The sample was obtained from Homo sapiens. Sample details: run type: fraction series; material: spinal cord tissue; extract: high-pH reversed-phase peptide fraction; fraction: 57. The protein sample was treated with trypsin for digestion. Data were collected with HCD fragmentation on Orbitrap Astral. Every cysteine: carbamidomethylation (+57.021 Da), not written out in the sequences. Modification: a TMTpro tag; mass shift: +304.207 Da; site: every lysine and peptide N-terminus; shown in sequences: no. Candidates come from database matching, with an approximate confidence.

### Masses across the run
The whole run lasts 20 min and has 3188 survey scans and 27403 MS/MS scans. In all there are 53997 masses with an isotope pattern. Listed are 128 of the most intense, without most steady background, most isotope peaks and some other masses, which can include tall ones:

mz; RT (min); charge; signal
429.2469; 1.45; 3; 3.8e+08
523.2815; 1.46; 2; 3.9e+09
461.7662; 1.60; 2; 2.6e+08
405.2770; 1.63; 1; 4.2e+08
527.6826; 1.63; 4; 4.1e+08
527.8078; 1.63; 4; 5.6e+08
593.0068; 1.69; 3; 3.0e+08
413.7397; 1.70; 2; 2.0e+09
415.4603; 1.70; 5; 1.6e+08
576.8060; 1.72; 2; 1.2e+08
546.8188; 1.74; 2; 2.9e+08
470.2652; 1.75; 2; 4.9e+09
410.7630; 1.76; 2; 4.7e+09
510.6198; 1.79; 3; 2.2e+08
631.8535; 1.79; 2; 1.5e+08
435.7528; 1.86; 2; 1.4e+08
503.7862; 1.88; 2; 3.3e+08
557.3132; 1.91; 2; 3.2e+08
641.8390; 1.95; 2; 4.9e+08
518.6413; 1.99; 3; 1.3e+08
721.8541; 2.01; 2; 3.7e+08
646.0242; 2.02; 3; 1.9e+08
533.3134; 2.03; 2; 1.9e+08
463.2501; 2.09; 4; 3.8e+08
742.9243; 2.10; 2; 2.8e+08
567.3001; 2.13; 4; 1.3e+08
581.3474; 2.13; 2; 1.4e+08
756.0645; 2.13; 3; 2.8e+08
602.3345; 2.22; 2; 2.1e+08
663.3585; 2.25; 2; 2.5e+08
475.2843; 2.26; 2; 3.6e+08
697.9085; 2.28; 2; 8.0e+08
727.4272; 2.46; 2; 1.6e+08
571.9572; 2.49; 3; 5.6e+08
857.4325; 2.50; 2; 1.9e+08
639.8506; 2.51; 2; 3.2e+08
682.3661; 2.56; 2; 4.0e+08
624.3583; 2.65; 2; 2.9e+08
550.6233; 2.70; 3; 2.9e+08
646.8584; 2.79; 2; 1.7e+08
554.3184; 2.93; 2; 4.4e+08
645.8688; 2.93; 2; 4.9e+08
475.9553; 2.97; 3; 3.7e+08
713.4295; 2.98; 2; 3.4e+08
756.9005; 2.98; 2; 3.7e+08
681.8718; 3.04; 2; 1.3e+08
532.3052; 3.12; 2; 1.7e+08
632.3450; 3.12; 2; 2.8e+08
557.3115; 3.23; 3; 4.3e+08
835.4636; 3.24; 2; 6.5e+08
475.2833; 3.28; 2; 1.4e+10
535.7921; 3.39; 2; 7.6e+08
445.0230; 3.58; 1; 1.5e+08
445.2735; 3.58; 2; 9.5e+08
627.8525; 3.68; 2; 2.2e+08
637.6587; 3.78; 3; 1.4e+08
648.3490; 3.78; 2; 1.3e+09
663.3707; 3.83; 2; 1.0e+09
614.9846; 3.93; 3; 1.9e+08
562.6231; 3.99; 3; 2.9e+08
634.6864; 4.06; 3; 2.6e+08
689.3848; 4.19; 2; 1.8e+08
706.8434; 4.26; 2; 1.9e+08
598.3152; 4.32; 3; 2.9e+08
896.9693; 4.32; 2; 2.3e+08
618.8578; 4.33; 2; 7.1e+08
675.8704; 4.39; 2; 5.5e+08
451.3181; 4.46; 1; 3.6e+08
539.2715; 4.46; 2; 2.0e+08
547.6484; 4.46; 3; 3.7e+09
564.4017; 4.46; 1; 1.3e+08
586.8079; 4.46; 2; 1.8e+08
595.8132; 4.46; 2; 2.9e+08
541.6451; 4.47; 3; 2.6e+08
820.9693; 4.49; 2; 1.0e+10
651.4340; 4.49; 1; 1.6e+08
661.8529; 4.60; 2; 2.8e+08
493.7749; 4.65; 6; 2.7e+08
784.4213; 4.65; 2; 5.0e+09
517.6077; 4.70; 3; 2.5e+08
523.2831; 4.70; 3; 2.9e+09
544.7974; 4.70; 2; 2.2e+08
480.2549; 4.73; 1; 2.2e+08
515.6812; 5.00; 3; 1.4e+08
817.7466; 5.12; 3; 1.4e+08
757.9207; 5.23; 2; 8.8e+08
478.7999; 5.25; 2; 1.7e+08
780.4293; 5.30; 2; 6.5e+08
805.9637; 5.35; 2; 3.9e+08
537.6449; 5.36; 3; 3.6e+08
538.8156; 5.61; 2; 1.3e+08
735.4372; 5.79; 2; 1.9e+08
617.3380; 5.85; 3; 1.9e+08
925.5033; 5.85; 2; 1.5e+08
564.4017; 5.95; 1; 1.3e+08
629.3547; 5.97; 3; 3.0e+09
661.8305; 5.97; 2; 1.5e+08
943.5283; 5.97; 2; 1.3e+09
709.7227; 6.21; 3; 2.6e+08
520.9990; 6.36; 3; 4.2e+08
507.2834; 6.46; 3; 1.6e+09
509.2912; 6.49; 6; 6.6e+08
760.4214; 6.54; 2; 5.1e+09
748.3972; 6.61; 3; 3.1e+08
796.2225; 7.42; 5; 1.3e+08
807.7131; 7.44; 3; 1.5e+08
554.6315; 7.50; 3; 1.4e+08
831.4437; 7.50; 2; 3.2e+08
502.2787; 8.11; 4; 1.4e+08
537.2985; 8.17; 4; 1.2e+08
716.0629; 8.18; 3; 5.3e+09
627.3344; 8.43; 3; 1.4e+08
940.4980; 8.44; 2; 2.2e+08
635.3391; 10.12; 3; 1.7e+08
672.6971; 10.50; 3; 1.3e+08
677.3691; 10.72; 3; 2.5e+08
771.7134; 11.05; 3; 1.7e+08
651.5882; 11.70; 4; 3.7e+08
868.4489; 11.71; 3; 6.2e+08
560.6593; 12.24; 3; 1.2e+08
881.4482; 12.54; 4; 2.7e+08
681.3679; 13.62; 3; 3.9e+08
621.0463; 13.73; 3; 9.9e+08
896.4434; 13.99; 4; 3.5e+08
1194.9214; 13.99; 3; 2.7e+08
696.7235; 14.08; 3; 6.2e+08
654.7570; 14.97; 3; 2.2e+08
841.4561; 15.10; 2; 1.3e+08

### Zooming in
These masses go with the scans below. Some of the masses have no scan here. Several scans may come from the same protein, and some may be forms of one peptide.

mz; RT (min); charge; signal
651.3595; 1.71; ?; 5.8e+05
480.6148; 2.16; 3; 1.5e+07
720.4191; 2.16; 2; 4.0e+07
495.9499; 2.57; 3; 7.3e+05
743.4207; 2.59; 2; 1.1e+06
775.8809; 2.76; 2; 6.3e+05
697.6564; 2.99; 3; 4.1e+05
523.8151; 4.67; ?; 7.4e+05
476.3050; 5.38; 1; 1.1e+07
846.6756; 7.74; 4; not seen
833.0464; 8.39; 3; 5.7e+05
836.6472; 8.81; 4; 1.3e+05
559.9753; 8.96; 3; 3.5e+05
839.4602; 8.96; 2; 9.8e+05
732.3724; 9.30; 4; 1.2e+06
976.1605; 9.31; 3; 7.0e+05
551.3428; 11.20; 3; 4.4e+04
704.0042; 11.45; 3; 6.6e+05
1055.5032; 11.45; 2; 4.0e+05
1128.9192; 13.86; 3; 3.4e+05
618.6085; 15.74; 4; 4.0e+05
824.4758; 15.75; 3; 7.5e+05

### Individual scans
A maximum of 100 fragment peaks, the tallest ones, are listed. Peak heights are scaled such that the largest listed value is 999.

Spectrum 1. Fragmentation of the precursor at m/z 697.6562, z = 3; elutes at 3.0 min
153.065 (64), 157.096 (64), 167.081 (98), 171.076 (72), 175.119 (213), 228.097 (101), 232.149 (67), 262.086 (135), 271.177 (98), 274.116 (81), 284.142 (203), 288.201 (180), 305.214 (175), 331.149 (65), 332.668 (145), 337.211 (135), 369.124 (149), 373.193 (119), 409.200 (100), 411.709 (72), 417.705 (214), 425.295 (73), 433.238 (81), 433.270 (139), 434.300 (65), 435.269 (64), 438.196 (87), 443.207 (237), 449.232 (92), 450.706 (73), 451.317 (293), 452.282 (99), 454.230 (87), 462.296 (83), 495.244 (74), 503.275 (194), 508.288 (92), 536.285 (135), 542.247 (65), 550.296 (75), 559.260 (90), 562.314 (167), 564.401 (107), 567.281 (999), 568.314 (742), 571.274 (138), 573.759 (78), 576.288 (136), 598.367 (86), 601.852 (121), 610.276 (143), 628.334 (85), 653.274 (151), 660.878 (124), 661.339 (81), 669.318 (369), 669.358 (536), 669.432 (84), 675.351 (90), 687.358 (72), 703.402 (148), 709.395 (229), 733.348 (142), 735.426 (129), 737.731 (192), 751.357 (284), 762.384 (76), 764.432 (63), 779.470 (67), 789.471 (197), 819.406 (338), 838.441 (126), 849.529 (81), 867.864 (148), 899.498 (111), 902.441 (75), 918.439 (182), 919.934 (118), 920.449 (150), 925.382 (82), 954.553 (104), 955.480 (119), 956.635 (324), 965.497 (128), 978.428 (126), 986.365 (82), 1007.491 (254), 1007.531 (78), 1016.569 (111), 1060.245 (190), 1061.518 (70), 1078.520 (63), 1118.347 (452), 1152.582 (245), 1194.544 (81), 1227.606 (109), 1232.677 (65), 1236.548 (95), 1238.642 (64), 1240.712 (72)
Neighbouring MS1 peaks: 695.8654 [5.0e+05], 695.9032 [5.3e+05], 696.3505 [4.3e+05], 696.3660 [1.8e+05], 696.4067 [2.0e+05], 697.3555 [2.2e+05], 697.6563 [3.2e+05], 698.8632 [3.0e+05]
Ranked matches: {"M[Oxidation]DPSTCASTGSVQWSR with an M+1 precursor": 0.99}
Ion assignments:
y(1) 175.119
whole tag 305.214
y(9)-H2O(2+) 495.244
b(2)-CH4SO 503.275
y(4)-NH3 559.260
b(2) 567.281
y(4) 576.288
y(5) 675.351
b(4)-CH4SO 687.358
b(4)-H2O 733.348
b(4) 751.357
y(6) 762.384
y(7) 819.406
y(8)-H2O 902.441
y(8) 920.449
y(9) 1007.491
y(10) 1078.520

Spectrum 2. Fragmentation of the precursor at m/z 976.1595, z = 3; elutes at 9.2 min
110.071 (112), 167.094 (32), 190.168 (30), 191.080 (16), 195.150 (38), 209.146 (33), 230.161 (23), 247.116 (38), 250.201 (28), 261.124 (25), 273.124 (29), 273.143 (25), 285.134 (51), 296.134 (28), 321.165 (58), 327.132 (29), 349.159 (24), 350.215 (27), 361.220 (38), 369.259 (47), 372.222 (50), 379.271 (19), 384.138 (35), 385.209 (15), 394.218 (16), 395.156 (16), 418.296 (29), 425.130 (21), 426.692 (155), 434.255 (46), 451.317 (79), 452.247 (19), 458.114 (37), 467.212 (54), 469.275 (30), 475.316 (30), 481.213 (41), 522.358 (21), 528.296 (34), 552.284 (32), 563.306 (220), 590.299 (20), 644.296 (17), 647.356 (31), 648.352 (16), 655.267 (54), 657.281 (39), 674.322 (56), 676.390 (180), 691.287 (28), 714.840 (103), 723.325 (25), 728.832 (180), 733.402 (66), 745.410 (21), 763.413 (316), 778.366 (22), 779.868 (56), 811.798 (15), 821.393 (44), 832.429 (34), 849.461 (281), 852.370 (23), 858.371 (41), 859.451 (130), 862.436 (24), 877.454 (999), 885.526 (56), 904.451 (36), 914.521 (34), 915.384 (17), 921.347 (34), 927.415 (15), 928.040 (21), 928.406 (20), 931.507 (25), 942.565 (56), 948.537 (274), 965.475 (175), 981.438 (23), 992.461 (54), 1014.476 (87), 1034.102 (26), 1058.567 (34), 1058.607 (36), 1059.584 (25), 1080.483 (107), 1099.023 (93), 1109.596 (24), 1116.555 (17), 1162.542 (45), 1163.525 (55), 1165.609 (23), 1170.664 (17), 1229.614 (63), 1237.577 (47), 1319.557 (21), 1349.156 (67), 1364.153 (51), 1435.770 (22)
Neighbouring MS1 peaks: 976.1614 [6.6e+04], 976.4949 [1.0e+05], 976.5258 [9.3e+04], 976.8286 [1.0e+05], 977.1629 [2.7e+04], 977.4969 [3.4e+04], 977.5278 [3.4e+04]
Ranked matches: {"DDGMEEVVGHTQGPLDGSLYAK": 0.90}
Ion assignments:
H immonium 110.071
y(1) 451.317
y(2) 522.358
b(4) 723.325
b(11)-H2O(2+) 728.832
b(5) 852.370
y(5) 885.526
y(6) 942.565
b(7) 1080.483
y(8) 1170.664
y(11)-NH3 1435.770

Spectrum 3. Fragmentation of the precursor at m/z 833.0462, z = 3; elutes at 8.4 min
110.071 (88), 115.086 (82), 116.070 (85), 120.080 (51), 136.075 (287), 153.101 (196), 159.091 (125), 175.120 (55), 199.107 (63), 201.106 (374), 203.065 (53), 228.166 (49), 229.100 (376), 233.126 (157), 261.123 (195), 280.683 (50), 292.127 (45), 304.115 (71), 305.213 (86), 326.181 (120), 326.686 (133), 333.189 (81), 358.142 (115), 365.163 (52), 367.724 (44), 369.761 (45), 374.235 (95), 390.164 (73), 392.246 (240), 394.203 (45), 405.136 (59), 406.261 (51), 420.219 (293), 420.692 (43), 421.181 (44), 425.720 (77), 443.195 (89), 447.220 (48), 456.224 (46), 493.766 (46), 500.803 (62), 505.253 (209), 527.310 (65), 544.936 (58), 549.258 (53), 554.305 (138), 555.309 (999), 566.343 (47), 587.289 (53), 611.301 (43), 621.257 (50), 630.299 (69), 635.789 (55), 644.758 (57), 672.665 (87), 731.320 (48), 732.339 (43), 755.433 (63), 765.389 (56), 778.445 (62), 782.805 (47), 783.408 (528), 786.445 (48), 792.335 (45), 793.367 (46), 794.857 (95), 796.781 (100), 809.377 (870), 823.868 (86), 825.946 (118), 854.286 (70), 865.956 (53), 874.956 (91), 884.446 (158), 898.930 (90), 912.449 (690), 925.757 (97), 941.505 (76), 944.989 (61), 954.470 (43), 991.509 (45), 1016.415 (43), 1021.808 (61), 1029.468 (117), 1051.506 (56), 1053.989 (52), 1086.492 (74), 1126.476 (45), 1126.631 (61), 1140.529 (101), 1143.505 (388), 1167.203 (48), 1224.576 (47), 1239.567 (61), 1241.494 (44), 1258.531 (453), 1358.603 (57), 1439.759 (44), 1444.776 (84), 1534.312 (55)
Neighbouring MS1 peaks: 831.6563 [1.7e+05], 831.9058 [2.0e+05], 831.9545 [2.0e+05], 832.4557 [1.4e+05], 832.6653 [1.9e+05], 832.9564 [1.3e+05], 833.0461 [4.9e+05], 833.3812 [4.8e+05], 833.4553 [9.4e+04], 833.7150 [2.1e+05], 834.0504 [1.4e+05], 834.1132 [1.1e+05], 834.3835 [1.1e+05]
Ranked matches: {"SYPMEPMVN[Deamidated]GGGYPYESASR": 0.90}
Ion assignments:
Y immonium 136.075
y(1) 175.120
internal-PM-CO 201.106
internal-PM 229.100
internal-YP-CO 233.126
internal-YP 261.123
whole tag 305.213
y(3) 333.189
internal-PME 358.142
internal-PYE 390.164
b(1) 392.246
y(4) 420.219
internal-PMVN[Deamidated] 443.195
a(2) 527.310
y(5) 549.258
b(2) 555.309
y(12)-NH3(2+) 621.257
b(4)-H2O 765.389
b(4) 783.408
y(7) 809.377
a(5) 884.446
b(5) 912.449
y(9) 1029.468
y(10) 1086.492
y(11)-NH3 1126.476
b(7) 1140.529
y(11) 1143.505
y(12)-NH3 1241.494
y(12) 1258.531

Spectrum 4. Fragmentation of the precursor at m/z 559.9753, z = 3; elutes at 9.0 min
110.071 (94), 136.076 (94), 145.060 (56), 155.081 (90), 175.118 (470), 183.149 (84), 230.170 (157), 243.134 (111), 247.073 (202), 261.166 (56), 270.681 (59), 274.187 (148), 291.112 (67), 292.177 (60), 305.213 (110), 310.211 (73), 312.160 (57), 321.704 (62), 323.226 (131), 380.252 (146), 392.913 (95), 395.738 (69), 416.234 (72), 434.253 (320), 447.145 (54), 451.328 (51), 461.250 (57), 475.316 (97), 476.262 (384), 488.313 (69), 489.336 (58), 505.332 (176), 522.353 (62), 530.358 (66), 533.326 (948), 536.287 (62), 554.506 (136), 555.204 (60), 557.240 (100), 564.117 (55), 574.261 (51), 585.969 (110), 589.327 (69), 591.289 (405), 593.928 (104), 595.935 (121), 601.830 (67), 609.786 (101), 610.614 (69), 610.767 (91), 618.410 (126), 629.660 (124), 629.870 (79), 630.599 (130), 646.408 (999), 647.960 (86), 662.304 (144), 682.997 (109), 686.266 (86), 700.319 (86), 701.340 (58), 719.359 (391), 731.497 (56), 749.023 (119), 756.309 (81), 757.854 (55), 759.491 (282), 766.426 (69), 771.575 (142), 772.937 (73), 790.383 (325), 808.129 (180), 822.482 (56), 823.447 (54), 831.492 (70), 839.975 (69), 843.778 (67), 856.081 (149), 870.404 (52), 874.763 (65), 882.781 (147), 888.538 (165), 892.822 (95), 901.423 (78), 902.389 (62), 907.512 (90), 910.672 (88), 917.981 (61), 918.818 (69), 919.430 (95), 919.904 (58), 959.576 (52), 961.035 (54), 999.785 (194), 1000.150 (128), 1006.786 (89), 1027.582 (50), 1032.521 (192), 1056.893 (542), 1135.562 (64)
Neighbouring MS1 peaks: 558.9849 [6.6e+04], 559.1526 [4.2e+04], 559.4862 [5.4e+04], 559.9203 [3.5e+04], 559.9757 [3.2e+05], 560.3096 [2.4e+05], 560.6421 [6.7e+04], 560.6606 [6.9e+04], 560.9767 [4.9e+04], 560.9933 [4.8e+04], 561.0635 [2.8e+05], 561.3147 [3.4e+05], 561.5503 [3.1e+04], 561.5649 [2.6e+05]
Ranked matches: {"EVLLEAQDMAVR": 0.99}
Ion assignments:
y(1) 175.118
internal-LE 243.134
internal-DM 247.073
y(2) 274.187
whole tag 305.213
b(1) 434.253
y(4) 476.262
a(2) 505.332
b(2) 533.326
y(5)-NH3 574.261
y(5) 591.289
a(3) 618.410
b(3) 646.408
y(6)-H2O 701.340
y(6) 719.359
a(4) 731.497
b(4) 759.491
y(7) 790.383
b(5) 888.538
y(8)-H2O 901.423
y(8)-NH3 902.389
y(8) 919.430
b(6) 959.576
y(9) 1032.521

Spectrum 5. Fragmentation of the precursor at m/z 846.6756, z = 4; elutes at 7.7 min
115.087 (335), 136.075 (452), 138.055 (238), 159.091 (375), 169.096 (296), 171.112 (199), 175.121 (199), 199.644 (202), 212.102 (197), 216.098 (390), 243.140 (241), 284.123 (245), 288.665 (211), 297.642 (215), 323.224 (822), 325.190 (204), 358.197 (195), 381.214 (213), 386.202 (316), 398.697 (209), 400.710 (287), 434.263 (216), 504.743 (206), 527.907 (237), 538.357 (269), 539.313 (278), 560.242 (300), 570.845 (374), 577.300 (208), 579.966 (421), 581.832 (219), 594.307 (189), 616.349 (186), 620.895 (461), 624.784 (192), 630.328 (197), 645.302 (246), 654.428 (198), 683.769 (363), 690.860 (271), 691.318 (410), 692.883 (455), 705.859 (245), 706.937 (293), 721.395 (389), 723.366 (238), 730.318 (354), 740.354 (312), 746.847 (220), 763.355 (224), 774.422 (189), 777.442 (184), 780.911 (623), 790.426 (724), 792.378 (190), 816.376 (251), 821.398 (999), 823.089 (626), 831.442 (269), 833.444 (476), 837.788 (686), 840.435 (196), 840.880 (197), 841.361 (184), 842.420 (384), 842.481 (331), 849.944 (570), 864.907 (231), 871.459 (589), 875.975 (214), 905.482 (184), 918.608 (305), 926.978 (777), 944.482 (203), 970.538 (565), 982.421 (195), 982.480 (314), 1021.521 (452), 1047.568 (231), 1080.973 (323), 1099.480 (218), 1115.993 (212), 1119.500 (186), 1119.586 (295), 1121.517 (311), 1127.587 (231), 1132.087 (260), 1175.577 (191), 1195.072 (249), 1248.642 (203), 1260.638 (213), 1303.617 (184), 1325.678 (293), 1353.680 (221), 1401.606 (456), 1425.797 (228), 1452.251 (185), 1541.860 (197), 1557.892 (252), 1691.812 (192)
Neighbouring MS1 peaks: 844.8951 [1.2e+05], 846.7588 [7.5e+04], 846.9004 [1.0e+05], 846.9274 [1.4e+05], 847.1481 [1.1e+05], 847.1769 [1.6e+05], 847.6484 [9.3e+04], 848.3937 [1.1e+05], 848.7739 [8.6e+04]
Ranked matches: {"QGSDEWGGPAELGPGEAGPGWQDKPPR": 0.90}
Ion assignments:
W immonium 159.091
y(1) 175.121
y(9)(2+) 692.883
y(10)(2+) 721.395
b(5) 821.398
precursor-NH3(4+) 842.420
y(13)(2+) 849.944
y(15)(2+) 926.978
b(8) 1121.517
y(19)(2+) 1132.087
b(11)-NH3 1401.606

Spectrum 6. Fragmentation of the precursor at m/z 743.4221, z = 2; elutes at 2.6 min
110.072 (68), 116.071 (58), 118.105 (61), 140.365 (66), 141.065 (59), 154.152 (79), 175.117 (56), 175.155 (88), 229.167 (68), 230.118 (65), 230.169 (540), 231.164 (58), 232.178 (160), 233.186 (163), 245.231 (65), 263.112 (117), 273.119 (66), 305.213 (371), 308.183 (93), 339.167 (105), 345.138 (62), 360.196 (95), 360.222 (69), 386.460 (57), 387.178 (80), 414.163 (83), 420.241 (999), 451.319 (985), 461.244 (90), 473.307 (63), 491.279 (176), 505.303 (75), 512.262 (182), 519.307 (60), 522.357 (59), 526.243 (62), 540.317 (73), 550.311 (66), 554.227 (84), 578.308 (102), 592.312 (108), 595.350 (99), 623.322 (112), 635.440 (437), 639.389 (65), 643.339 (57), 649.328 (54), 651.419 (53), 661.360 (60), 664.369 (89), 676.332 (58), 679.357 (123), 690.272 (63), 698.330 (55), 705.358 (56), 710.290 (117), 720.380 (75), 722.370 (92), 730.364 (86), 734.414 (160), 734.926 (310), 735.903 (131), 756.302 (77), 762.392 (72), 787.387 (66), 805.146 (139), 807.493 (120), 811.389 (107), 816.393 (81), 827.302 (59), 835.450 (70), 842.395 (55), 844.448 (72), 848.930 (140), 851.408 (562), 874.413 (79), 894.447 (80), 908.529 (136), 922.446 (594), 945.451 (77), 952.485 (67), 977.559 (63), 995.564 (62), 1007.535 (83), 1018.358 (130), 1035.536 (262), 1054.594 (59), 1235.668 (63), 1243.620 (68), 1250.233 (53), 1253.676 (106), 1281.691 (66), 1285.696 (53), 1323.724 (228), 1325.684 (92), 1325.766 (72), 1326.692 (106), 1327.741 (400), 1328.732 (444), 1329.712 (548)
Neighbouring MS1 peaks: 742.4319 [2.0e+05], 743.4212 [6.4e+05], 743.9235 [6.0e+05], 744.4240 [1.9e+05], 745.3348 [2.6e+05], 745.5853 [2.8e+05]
Ranked matches: {"DASTGDAIK": 0.99}
Ion assignments:
whole tag 305.213
internal-TGDA 345.138
b(1) 420.241
y(1) 451.319
b(2) 491.279
a(3) 550.311
b(3) 578.308
y(3) 635.440
b(4)-H2O 661.360
b(4) 679.357
precursor-H2O(2+) 734.414
y(5) 807.493
b(6) 851.408
a(7) 894.447
y(6) 908.529
b(7) 922.446
y(7)-H2O 977.559
y(7) 995.564
a(8) 1007.535
b(8) 1035.536

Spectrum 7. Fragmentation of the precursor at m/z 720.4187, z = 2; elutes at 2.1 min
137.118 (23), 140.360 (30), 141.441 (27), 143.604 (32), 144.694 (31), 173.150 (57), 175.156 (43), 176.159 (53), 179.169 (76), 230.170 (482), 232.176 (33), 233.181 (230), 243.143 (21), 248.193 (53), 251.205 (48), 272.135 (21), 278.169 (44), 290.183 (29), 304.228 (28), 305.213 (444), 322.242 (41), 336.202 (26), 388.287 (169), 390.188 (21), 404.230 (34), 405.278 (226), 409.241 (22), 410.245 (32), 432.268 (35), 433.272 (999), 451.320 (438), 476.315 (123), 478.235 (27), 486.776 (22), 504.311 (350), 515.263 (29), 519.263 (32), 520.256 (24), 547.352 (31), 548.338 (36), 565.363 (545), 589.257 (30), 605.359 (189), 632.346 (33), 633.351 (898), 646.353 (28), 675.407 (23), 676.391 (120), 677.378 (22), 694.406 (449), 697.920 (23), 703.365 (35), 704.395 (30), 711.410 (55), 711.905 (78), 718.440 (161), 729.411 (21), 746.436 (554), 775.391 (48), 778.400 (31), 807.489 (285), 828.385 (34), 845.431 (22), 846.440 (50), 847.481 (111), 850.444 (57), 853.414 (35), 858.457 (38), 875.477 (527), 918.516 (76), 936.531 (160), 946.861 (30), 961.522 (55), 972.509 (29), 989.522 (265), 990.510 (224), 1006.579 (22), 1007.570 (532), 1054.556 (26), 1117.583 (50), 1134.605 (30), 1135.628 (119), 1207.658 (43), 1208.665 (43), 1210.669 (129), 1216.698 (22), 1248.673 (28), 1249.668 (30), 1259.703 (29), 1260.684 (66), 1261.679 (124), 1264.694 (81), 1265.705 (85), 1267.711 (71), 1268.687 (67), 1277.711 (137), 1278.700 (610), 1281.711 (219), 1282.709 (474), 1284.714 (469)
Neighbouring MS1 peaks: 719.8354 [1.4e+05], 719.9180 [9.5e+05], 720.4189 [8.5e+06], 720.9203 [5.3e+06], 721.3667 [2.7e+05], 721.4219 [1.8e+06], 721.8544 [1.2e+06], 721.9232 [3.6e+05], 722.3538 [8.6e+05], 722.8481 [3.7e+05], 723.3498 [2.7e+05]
Ranked matches: {"QAEIENK": 0.99}
Ion assignments:
whole tag 305.213
a(1) 405.278
b(1) 433.272
y(1) 451.320
a(2) 476.315
b(2) 504.311
y(2)-H2O 547.352
y(2)-NH3 548.338
y(2) 565.363
a(3) 605.359
b(3) 633.351
y(3)-H2O 676.391
y(3)-NH3 677.378
y(3) 694.406
precursor-H2O(2+) 711.410
precursor-NH3(2+) 711.905
a(4) 718.440
b(4)-NH3 729.411
b(4) 746.436
y(4) 807.489
a(5) 847.481
b(5)-NH3 858.457
b(5) 875.477
y(5)-H2O 918.516
y(5) 936.531
a(6) 961.522
b(6) 989.522
y(6) 1007.570

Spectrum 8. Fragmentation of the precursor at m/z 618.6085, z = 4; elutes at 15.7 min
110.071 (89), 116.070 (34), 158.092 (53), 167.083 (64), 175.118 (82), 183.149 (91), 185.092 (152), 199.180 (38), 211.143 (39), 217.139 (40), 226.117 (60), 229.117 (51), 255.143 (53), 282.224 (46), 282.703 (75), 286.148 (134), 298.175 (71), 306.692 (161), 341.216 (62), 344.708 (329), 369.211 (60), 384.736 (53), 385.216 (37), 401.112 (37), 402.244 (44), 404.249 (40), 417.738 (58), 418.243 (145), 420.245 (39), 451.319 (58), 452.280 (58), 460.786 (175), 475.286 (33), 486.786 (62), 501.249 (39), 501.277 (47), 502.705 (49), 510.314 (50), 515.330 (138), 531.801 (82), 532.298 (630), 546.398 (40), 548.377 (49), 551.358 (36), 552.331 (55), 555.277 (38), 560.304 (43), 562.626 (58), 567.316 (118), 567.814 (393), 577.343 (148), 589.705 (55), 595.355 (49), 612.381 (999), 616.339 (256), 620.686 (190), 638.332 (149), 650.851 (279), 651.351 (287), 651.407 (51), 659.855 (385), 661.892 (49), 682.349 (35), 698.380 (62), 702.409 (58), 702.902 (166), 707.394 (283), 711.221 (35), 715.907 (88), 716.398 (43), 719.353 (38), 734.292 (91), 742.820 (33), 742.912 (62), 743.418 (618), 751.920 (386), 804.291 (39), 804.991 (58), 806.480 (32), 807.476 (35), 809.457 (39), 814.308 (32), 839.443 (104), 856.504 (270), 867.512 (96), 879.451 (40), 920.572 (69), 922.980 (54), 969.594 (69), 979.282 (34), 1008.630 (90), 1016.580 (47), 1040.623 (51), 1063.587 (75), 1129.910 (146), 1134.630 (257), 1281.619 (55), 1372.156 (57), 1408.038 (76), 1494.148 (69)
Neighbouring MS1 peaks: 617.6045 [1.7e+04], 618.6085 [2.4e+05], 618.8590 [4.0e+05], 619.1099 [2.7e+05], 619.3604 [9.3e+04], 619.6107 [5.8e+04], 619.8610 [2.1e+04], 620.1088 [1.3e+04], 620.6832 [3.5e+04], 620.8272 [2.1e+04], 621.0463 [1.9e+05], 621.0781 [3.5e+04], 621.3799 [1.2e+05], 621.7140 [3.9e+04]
Ranked matches: {"FVHFIDAPSLALIMPIVQR": 0.99}
Ion assignments:
H immonium 110.071
y(1)-NH3 158.092
internal-PS-H2O 167.083
y(1) 175.118
internal-PI-CO 183.149
internal-PS 185.092
internal-PI 211.143
internal-ID 229.117
y(2)-NH3 286.148
internal-PSL 298.175
y(5)(2+) 306.692
internal-IVQ 341.216
b(3)(2+) 344.708
internal-APSL 369.211
y(3)-NH3 385.216
y(3) 402.244
b(4)(2+) 418.243
y(7)-NH3(2+) 420.245
b(1) 452.280
y(4) 515.330
b(6)(2+) 532.298
b(2) 551.358
b(7)(2+) 567.814
y(5)-NH3 595.355
y(5) 612.381
b(8)(2+) 616.339
b(9)-H2O(2+) 650.851
b(9)-H2O(2+) isotope 651.351
b(9)(2+) 659.855
b(10)-H2O(2+) 707.394
b(10)(2+) 716.398
b(11)-H2O(2+) 742.912
y(6) 743.418
b(11)(2+) 751.920
y(7) 856.504
y(8) 969.594
y(9) 1040.623
b(6) 1063.587
b(7) 1134.630

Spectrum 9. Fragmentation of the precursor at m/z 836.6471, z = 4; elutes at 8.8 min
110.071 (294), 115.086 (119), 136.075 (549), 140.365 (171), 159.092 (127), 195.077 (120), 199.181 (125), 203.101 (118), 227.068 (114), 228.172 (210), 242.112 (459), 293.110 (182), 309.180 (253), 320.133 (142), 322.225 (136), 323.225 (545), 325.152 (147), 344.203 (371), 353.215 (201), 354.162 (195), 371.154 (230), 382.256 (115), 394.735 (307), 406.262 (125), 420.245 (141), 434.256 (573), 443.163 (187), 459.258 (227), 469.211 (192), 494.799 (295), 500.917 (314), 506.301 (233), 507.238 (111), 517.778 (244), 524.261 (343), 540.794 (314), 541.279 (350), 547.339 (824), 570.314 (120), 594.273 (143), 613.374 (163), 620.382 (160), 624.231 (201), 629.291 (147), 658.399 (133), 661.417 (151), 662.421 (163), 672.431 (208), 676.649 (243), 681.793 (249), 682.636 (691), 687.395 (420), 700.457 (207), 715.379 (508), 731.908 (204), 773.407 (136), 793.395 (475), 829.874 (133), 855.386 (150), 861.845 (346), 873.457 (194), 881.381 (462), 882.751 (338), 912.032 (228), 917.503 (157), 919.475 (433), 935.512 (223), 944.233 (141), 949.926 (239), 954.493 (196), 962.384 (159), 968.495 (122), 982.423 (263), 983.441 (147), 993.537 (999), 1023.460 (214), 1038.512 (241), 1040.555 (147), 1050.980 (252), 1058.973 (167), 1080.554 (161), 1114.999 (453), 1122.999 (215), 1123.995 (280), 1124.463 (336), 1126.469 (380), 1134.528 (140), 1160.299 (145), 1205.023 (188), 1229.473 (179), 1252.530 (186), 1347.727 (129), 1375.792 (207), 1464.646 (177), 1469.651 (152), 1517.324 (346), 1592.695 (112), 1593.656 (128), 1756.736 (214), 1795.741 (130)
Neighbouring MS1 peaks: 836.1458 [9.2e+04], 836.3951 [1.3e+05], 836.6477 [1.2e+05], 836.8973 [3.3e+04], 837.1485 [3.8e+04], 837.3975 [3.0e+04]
Ranked matches: no peptide assigned

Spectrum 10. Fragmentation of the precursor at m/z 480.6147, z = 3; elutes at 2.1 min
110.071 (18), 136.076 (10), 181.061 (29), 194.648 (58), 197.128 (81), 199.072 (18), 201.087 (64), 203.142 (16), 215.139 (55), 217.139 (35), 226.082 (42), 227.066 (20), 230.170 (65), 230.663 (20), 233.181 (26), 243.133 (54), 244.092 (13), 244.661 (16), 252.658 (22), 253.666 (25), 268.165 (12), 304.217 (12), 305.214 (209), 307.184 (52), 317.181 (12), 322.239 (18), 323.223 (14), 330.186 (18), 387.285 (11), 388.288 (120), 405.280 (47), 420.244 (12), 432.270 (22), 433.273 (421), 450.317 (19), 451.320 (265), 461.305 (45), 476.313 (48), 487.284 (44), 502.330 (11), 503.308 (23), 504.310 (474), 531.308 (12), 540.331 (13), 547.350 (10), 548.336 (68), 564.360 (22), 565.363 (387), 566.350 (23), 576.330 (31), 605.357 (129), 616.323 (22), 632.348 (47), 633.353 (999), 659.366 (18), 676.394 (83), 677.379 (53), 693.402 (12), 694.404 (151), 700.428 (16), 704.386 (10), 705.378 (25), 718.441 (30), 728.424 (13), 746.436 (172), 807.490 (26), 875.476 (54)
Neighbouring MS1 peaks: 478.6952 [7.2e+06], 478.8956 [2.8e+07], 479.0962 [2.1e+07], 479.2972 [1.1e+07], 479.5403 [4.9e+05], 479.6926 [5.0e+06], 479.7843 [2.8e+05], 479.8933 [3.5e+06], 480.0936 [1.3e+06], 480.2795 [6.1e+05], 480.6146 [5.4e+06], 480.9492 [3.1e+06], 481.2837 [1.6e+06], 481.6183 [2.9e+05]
Same neutral mass as scan 7, at another charge and at about the same time. The peaks in common include that scan's b(2), b(3), b(4), b(5), y(1), y(2), y(3) and y(4).
Ranked matches: {"QAEIENK": 0.99}
Ion assignments:
internal-AE 201.087
internal-EI-CO 215.139
internal-EN-H2O 226.082
internal-EI 243.133
internal-EN 244.092
whole tag 305.214
a(1) 405.280
b(1) 433.273
y(1) 451.320
a(2) 476.313
b(2)-NH3 487.284
b(2) 504.310
y(2)-H2O 547.350
y(2)-NH3 548.336
y(2) 565.363
a(3) 605.357
b(3)-NH3 616.323
b(3) 633.353
y(3)-H2O 676.394
y(3)-NH3 677.379
y(3) 694.404
a(4) 718.441
b(4)-H2O 728.424
b(4) 746.436
y(4) 807.490
b(5) 875.476

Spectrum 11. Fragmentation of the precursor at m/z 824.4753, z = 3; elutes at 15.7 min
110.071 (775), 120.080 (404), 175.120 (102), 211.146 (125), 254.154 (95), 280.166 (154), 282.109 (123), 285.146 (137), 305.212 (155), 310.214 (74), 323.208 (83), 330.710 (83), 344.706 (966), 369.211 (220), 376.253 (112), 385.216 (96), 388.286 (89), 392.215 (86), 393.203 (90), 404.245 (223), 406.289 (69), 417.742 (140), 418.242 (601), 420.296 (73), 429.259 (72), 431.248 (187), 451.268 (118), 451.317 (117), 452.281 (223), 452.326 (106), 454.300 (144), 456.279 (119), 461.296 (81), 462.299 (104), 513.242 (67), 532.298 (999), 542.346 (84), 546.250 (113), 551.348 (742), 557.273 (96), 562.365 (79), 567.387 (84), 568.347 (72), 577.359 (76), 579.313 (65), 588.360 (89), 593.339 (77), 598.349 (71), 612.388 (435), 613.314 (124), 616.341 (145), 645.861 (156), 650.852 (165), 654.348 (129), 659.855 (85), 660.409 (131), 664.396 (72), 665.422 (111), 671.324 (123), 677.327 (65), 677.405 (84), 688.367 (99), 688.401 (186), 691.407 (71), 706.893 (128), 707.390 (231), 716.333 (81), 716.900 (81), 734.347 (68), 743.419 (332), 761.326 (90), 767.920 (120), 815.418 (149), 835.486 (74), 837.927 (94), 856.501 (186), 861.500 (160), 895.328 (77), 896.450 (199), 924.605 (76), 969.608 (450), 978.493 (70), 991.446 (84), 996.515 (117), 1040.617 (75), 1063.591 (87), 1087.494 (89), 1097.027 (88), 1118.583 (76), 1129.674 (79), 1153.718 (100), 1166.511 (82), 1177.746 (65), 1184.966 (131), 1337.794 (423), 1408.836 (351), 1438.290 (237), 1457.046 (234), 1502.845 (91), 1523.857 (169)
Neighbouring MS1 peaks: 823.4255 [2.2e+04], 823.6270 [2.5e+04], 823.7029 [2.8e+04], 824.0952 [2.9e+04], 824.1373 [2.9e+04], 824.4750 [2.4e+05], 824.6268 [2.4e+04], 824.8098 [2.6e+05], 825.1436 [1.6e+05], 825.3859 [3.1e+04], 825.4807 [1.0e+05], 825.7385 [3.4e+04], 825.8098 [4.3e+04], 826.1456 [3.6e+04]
The same neutral mass as scan 8, in a different charge state and at about the same time. The peaks in common include that scan's b(8)(2+), b(9)(2+), y(1), y(5), y(6), y(7), y(8) and y(9).
Ranked matches: {"FVHFIDAPSLALIMPIVQR": 0.99}
Ion assignments:
H immonium 110.071
F immonium 120.080
y(1) 175.120
whole tag 305.212
internal-PIV 310.214
b(3)(2+) 344.706
internal-APSL 369.211
y(3)-NH3 385.216
b(4)(2+) 418.242
b(1) 452.281
internal-HFID 513.242
b(6)(2+) 532.298
b(2) 551.348
y(10)(2+) 577.359
y(5) 612.388
b(8)(2+) 616.341
b(9)-H2O(2+) 650.852
b(9)(2+) 659.855
a(3) 660.409
b(3) 688.401
b(10)-H2O(2+) 707.390
y(6) 743.419
b(4) 835.486
y(7) 856.501
y(8) 969.608
y(9) 1040.617
b(6) 1063.591
y(10) 1153.718
y(12) 1337.794
y(13) 1408.836
b(11) 1502.845
y(14) 1523.857

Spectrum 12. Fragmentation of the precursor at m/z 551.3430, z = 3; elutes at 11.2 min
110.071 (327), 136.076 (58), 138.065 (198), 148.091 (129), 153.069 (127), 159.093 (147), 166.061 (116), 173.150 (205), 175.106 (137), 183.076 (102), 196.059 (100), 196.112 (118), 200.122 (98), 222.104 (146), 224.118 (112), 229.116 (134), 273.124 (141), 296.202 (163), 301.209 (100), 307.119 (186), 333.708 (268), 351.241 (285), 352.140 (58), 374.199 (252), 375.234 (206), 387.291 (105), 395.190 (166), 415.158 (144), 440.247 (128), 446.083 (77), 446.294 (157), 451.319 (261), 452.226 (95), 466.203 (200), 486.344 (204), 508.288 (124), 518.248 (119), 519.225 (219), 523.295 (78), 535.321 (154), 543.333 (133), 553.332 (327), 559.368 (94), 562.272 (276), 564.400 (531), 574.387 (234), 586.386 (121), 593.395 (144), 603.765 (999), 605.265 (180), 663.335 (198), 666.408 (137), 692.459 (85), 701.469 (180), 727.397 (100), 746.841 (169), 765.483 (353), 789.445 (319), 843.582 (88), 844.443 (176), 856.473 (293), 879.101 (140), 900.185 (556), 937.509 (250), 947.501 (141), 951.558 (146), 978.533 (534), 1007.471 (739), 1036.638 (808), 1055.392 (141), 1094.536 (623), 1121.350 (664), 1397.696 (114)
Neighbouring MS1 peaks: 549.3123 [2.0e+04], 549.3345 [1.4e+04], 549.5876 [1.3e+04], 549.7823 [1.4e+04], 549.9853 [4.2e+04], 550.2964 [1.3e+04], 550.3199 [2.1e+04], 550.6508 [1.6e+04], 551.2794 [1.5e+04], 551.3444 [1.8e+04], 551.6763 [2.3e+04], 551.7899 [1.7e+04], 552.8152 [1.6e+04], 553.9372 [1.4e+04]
Ranked matches: {"FTIVWHLK": 0.99}
Ion assignments:
H immonium 110.071
W immonium 159.093
y(3)(2+) 351.241
y(1) 451.319
b(2)-H2O 535.321
b(2) 553.332
y(2) 564.400
b(3) 666.408
y(3) 701.469
b(4) 765.483
b(5) 951.558

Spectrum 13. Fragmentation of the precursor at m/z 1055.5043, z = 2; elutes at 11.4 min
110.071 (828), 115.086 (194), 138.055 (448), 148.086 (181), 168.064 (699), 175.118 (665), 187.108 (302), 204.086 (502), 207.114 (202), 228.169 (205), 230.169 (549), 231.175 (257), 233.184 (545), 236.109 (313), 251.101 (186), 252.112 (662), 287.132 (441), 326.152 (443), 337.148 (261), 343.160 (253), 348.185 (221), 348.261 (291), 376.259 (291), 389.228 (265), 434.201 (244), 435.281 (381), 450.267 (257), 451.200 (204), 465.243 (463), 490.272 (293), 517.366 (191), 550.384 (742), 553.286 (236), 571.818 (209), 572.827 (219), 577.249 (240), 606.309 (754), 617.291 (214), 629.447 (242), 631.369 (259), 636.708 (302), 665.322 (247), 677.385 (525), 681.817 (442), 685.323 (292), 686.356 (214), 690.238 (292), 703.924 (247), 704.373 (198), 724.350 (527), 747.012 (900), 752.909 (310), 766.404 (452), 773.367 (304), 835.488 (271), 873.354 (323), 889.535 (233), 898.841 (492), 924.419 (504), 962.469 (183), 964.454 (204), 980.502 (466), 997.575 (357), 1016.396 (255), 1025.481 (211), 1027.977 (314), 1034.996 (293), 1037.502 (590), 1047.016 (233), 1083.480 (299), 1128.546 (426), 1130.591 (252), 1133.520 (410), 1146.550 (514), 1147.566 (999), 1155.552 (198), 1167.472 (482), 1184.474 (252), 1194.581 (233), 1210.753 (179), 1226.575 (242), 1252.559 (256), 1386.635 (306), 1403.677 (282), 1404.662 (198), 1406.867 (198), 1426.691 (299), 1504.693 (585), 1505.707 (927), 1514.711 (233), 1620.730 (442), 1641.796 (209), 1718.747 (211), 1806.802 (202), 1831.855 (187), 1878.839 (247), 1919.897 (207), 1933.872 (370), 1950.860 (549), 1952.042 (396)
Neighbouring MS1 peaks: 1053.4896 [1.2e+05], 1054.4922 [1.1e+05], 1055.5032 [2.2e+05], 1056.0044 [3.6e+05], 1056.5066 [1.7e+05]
Ranked matches: {"AN[Deamidated]DTQEFNLSAYFER": 0.85}
Ion assignments:
y(1) 175.118
y(2)-NH3 287.132
a(1) 348.261
b(1) 376.259
y(3)-NH3 434.201
b(3) 606.309
y(5) 685.323
b(6) 964.454
y(9)-H2O 1128.546
y(9) 1146.550
y(11)-NH3 1386.635
y(11) 1403.677
y(12) 1504.693
y(12) isotope 1505.707
b(12)-H2O 1641.796

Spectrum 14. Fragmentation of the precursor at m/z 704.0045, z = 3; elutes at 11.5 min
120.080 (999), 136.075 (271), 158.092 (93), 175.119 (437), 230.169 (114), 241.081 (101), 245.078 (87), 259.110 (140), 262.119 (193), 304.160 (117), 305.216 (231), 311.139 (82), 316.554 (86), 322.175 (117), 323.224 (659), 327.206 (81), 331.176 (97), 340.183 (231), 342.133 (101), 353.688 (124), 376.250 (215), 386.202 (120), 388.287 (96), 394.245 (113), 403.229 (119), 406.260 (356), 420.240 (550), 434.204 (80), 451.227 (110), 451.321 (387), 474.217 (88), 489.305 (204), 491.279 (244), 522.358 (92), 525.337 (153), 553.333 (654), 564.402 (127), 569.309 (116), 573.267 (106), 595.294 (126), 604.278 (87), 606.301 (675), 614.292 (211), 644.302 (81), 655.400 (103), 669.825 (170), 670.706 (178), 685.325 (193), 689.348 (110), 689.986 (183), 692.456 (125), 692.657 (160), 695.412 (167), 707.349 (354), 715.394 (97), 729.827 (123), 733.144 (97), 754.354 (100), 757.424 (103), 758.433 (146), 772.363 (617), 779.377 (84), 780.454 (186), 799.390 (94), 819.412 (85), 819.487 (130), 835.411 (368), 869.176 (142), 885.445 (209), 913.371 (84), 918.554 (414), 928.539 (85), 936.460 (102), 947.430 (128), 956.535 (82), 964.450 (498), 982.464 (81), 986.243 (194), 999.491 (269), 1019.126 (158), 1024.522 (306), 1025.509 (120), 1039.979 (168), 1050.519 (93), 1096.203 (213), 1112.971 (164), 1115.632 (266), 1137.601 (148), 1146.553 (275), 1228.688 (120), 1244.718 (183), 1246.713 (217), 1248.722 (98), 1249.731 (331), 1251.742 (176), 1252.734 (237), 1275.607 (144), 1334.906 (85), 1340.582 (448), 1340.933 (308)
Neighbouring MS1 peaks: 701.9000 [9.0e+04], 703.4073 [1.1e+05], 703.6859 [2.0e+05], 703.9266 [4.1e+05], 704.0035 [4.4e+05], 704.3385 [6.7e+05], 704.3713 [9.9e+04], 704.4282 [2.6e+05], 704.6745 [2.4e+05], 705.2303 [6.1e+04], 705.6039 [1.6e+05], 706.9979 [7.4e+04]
Same neutral mass as scan 13, in a different charge state and at about the same time. The peaks in common include scan 13's b(1), b(3), b(6), y(1), y(5) and y(9).
Ranked matches: {"AN[Deamidated]DTQEFNLSAYFER": 0.99}
Ion assignments:
F immonium 120.080
Y immonium 136.075
y(1)-NH3 158.092
y(1) 175.119
y(2) 304.160
whole tag 305.216
b(1) 376.250
internal-NLSA 386.202
y(3)-NH3 434.204
y(3) 451.227
b(2) 491.279
b(3) 606.301
y(4) 614.292
y(5) 685.325
b(4)-H2O 689.348
b(4) 707.349
y(6)-H2O 754.354
y(6) 772.363
b(5) 835.411
y(7) 885.445
a(6) 936.460
b(6)-NH3 947.430
b(6) 964.450
y(8)-NH3 982.464
y(8) 999.491
y(9) 1146.553
y(10) 1275.607

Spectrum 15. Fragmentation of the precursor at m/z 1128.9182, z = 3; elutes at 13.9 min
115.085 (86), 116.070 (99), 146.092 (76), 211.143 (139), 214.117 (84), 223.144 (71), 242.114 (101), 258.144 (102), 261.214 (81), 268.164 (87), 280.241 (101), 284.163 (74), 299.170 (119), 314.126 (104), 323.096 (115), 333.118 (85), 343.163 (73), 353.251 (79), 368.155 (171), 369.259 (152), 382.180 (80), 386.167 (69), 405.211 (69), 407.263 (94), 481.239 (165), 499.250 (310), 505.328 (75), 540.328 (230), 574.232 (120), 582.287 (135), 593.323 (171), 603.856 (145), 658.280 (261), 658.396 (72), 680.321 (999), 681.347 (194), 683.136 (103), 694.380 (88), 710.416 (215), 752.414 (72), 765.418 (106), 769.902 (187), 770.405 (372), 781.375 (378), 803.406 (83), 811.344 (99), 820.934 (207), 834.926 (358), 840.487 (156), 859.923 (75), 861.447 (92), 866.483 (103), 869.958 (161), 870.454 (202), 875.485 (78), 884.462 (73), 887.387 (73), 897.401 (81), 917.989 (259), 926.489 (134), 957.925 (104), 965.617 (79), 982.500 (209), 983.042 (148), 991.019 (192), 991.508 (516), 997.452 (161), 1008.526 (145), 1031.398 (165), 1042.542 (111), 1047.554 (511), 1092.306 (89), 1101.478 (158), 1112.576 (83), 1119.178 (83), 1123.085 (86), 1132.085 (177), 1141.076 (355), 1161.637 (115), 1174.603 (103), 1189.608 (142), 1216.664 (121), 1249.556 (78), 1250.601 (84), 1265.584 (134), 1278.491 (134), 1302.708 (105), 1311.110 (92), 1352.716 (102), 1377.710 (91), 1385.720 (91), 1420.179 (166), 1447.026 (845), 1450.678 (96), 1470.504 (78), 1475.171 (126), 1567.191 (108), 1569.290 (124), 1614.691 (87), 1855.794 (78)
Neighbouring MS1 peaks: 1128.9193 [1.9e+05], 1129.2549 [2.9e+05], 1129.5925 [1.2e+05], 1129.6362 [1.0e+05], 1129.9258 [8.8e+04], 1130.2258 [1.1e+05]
Ranked matches: {"KLDDQSEDEALELEGPLITPGSGSIY": 0.90}
Ion assignments:
internal-PGS 242.114
internal-GSI 258.144
internal-GPL 268.164
b(1)(2+) 369.259
internal-PGSGS 386.167
internal-PGSGSI 499.250
y(7) 680.321
b(8)(2+) 770.405
y(8) 781.375
b(9)(2+) 834.926
b(10)-H2O(2+) 861.447
b(10)(2+) 870.454
b(11)-H2O(2+) 917.989
b(3) 965.617
b(12)-H2O(2+) 982.500
b(12)(2+) 991.508
b(14)(2+) 1112.576
b(15)-H2O(2+) 1132.085
b(15)(2+) 1141.076
y(12) 1161.637
b(16)(2+) 1189.608
b(18)(2+) 1302.708
y(14)-H2O 1385.720

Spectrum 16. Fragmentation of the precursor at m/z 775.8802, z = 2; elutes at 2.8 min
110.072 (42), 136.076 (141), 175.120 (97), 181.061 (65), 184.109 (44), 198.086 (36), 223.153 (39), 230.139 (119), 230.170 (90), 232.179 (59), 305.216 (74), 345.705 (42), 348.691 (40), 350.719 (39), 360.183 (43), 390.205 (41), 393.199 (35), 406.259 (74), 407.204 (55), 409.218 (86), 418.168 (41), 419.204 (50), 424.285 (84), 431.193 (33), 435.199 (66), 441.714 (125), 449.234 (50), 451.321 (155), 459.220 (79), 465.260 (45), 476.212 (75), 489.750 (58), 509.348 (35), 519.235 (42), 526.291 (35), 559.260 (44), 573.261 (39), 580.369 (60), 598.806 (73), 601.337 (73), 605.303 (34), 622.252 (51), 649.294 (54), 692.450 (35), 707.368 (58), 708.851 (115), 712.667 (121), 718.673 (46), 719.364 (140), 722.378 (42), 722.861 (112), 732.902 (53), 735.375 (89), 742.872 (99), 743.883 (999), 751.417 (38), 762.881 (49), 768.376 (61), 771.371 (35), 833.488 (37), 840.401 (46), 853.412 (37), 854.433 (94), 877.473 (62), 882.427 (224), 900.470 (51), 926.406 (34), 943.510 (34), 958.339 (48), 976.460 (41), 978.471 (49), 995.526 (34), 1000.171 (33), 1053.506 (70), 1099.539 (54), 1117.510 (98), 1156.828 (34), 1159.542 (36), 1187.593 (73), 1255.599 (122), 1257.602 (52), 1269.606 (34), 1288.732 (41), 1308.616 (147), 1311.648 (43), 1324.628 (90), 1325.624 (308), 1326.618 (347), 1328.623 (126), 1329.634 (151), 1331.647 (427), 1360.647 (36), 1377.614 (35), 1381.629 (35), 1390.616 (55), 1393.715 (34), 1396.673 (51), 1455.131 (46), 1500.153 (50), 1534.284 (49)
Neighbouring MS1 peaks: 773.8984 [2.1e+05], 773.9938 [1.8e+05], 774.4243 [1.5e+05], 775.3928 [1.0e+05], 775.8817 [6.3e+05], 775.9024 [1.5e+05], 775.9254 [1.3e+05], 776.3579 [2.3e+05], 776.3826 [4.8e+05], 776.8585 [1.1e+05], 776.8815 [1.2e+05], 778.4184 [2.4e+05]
Ranked matches: {"ENGNYIM[Oxidation]YAR": 0.90}
Ion assignments:
Y immonium 136.076
y(1) 175.120
whole tag 305.216
a(1) 406.259
y(3) 409.218
y(9)(2+) 559.260
b(4) 719.364
precursor-CH4SO(2+) 743.883
a(5) 854.433
b(5) 882.427
b(6)-NH3 978.471
b(6) 995.526
y(9)-CH4SO 1053.506
y(9) 1117.510

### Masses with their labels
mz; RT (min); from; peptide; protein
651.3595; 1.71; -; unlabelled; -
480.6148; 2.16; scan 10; QAEIENK; PALM
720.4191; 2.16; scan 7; QAEIENK; PALM
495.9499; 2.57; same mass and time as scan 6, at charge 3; DASTGDAIK; FERMT2
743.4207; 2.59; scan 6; DASTGDAIK; FERMT2
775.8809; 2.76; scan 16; ENGNYIM[Oxidation]YAR; ADAM10
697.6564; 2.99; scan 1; M[Oxidation]DPSTCASTGSVQWSR with an M+1 precursor; ADAM10
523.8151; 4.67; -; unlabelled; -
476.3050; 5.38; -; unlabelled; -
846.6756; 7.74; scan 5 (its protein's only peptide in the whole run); QGSDEWGGPAELGPGEAGPGWQDKPPR; SAMD4B (rests on one peptide)
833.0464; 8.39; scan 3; SYPMEPMVN[Deamidated]GGGYPYESASR; TNS1
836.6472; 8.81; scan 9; unlabelled; -
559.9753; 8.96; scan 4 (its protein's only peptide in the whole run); EVLLEAQDMAVR; MRPL22 (rests on one peptide)
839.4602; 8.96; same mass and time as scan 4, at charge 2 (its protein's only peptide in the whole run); EVLLEAQDMAVR; MRPL22 (rests on one peptide)
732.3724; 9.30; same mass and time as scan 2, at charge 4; DDGMEEVVGHTQGPLDGSLYAK; TNS1
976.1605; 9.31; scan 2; DDGMEEVVGHTQGPLDGSLYAK; TNS1
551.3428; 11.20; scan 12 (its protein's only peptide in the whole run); FTIVWHLK; TMEM87B (rests on one peptide)
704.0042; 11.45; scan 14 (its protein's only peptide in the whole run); AN[Deamidated]DTQEFNLSAYFER; DUSP3 (rests on one peptide)
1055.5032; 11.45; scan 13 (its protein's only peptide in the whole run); AN[Deamidated]DTQEFNLSAYFER; DUSP3 (rests on one peptide)
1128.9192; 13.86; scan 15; KLDDQSEDEALELEGPLITPGSGSIY; FERMT2
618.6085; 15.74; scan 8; FVHFIDAPSLALIMPIVQR; GCN1
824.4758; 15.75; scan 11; FVHFIDAPSLALIMPIVQR; GCN1

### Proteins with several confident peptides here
- Scans 1 and 16: 2 peptides of Disintegrin and metalloproteinase domain-containing protein 10 (ADAM10, O14672). These scans cover residues 411-420 and 602-617 of its 748 residues.
- Scans 2 and 3: 2 peptides of Tensin-1 (TNS1, Q9HBL0). These scans cover residues 472-493 and 672-691 of its 1839 residues.
- Scans 6 and 15: 2 peptides of Fermitin family homolog 2 (FERMT2, Q96AC1). These scans cover residues 154-179 and 597-605 of its 680 residues.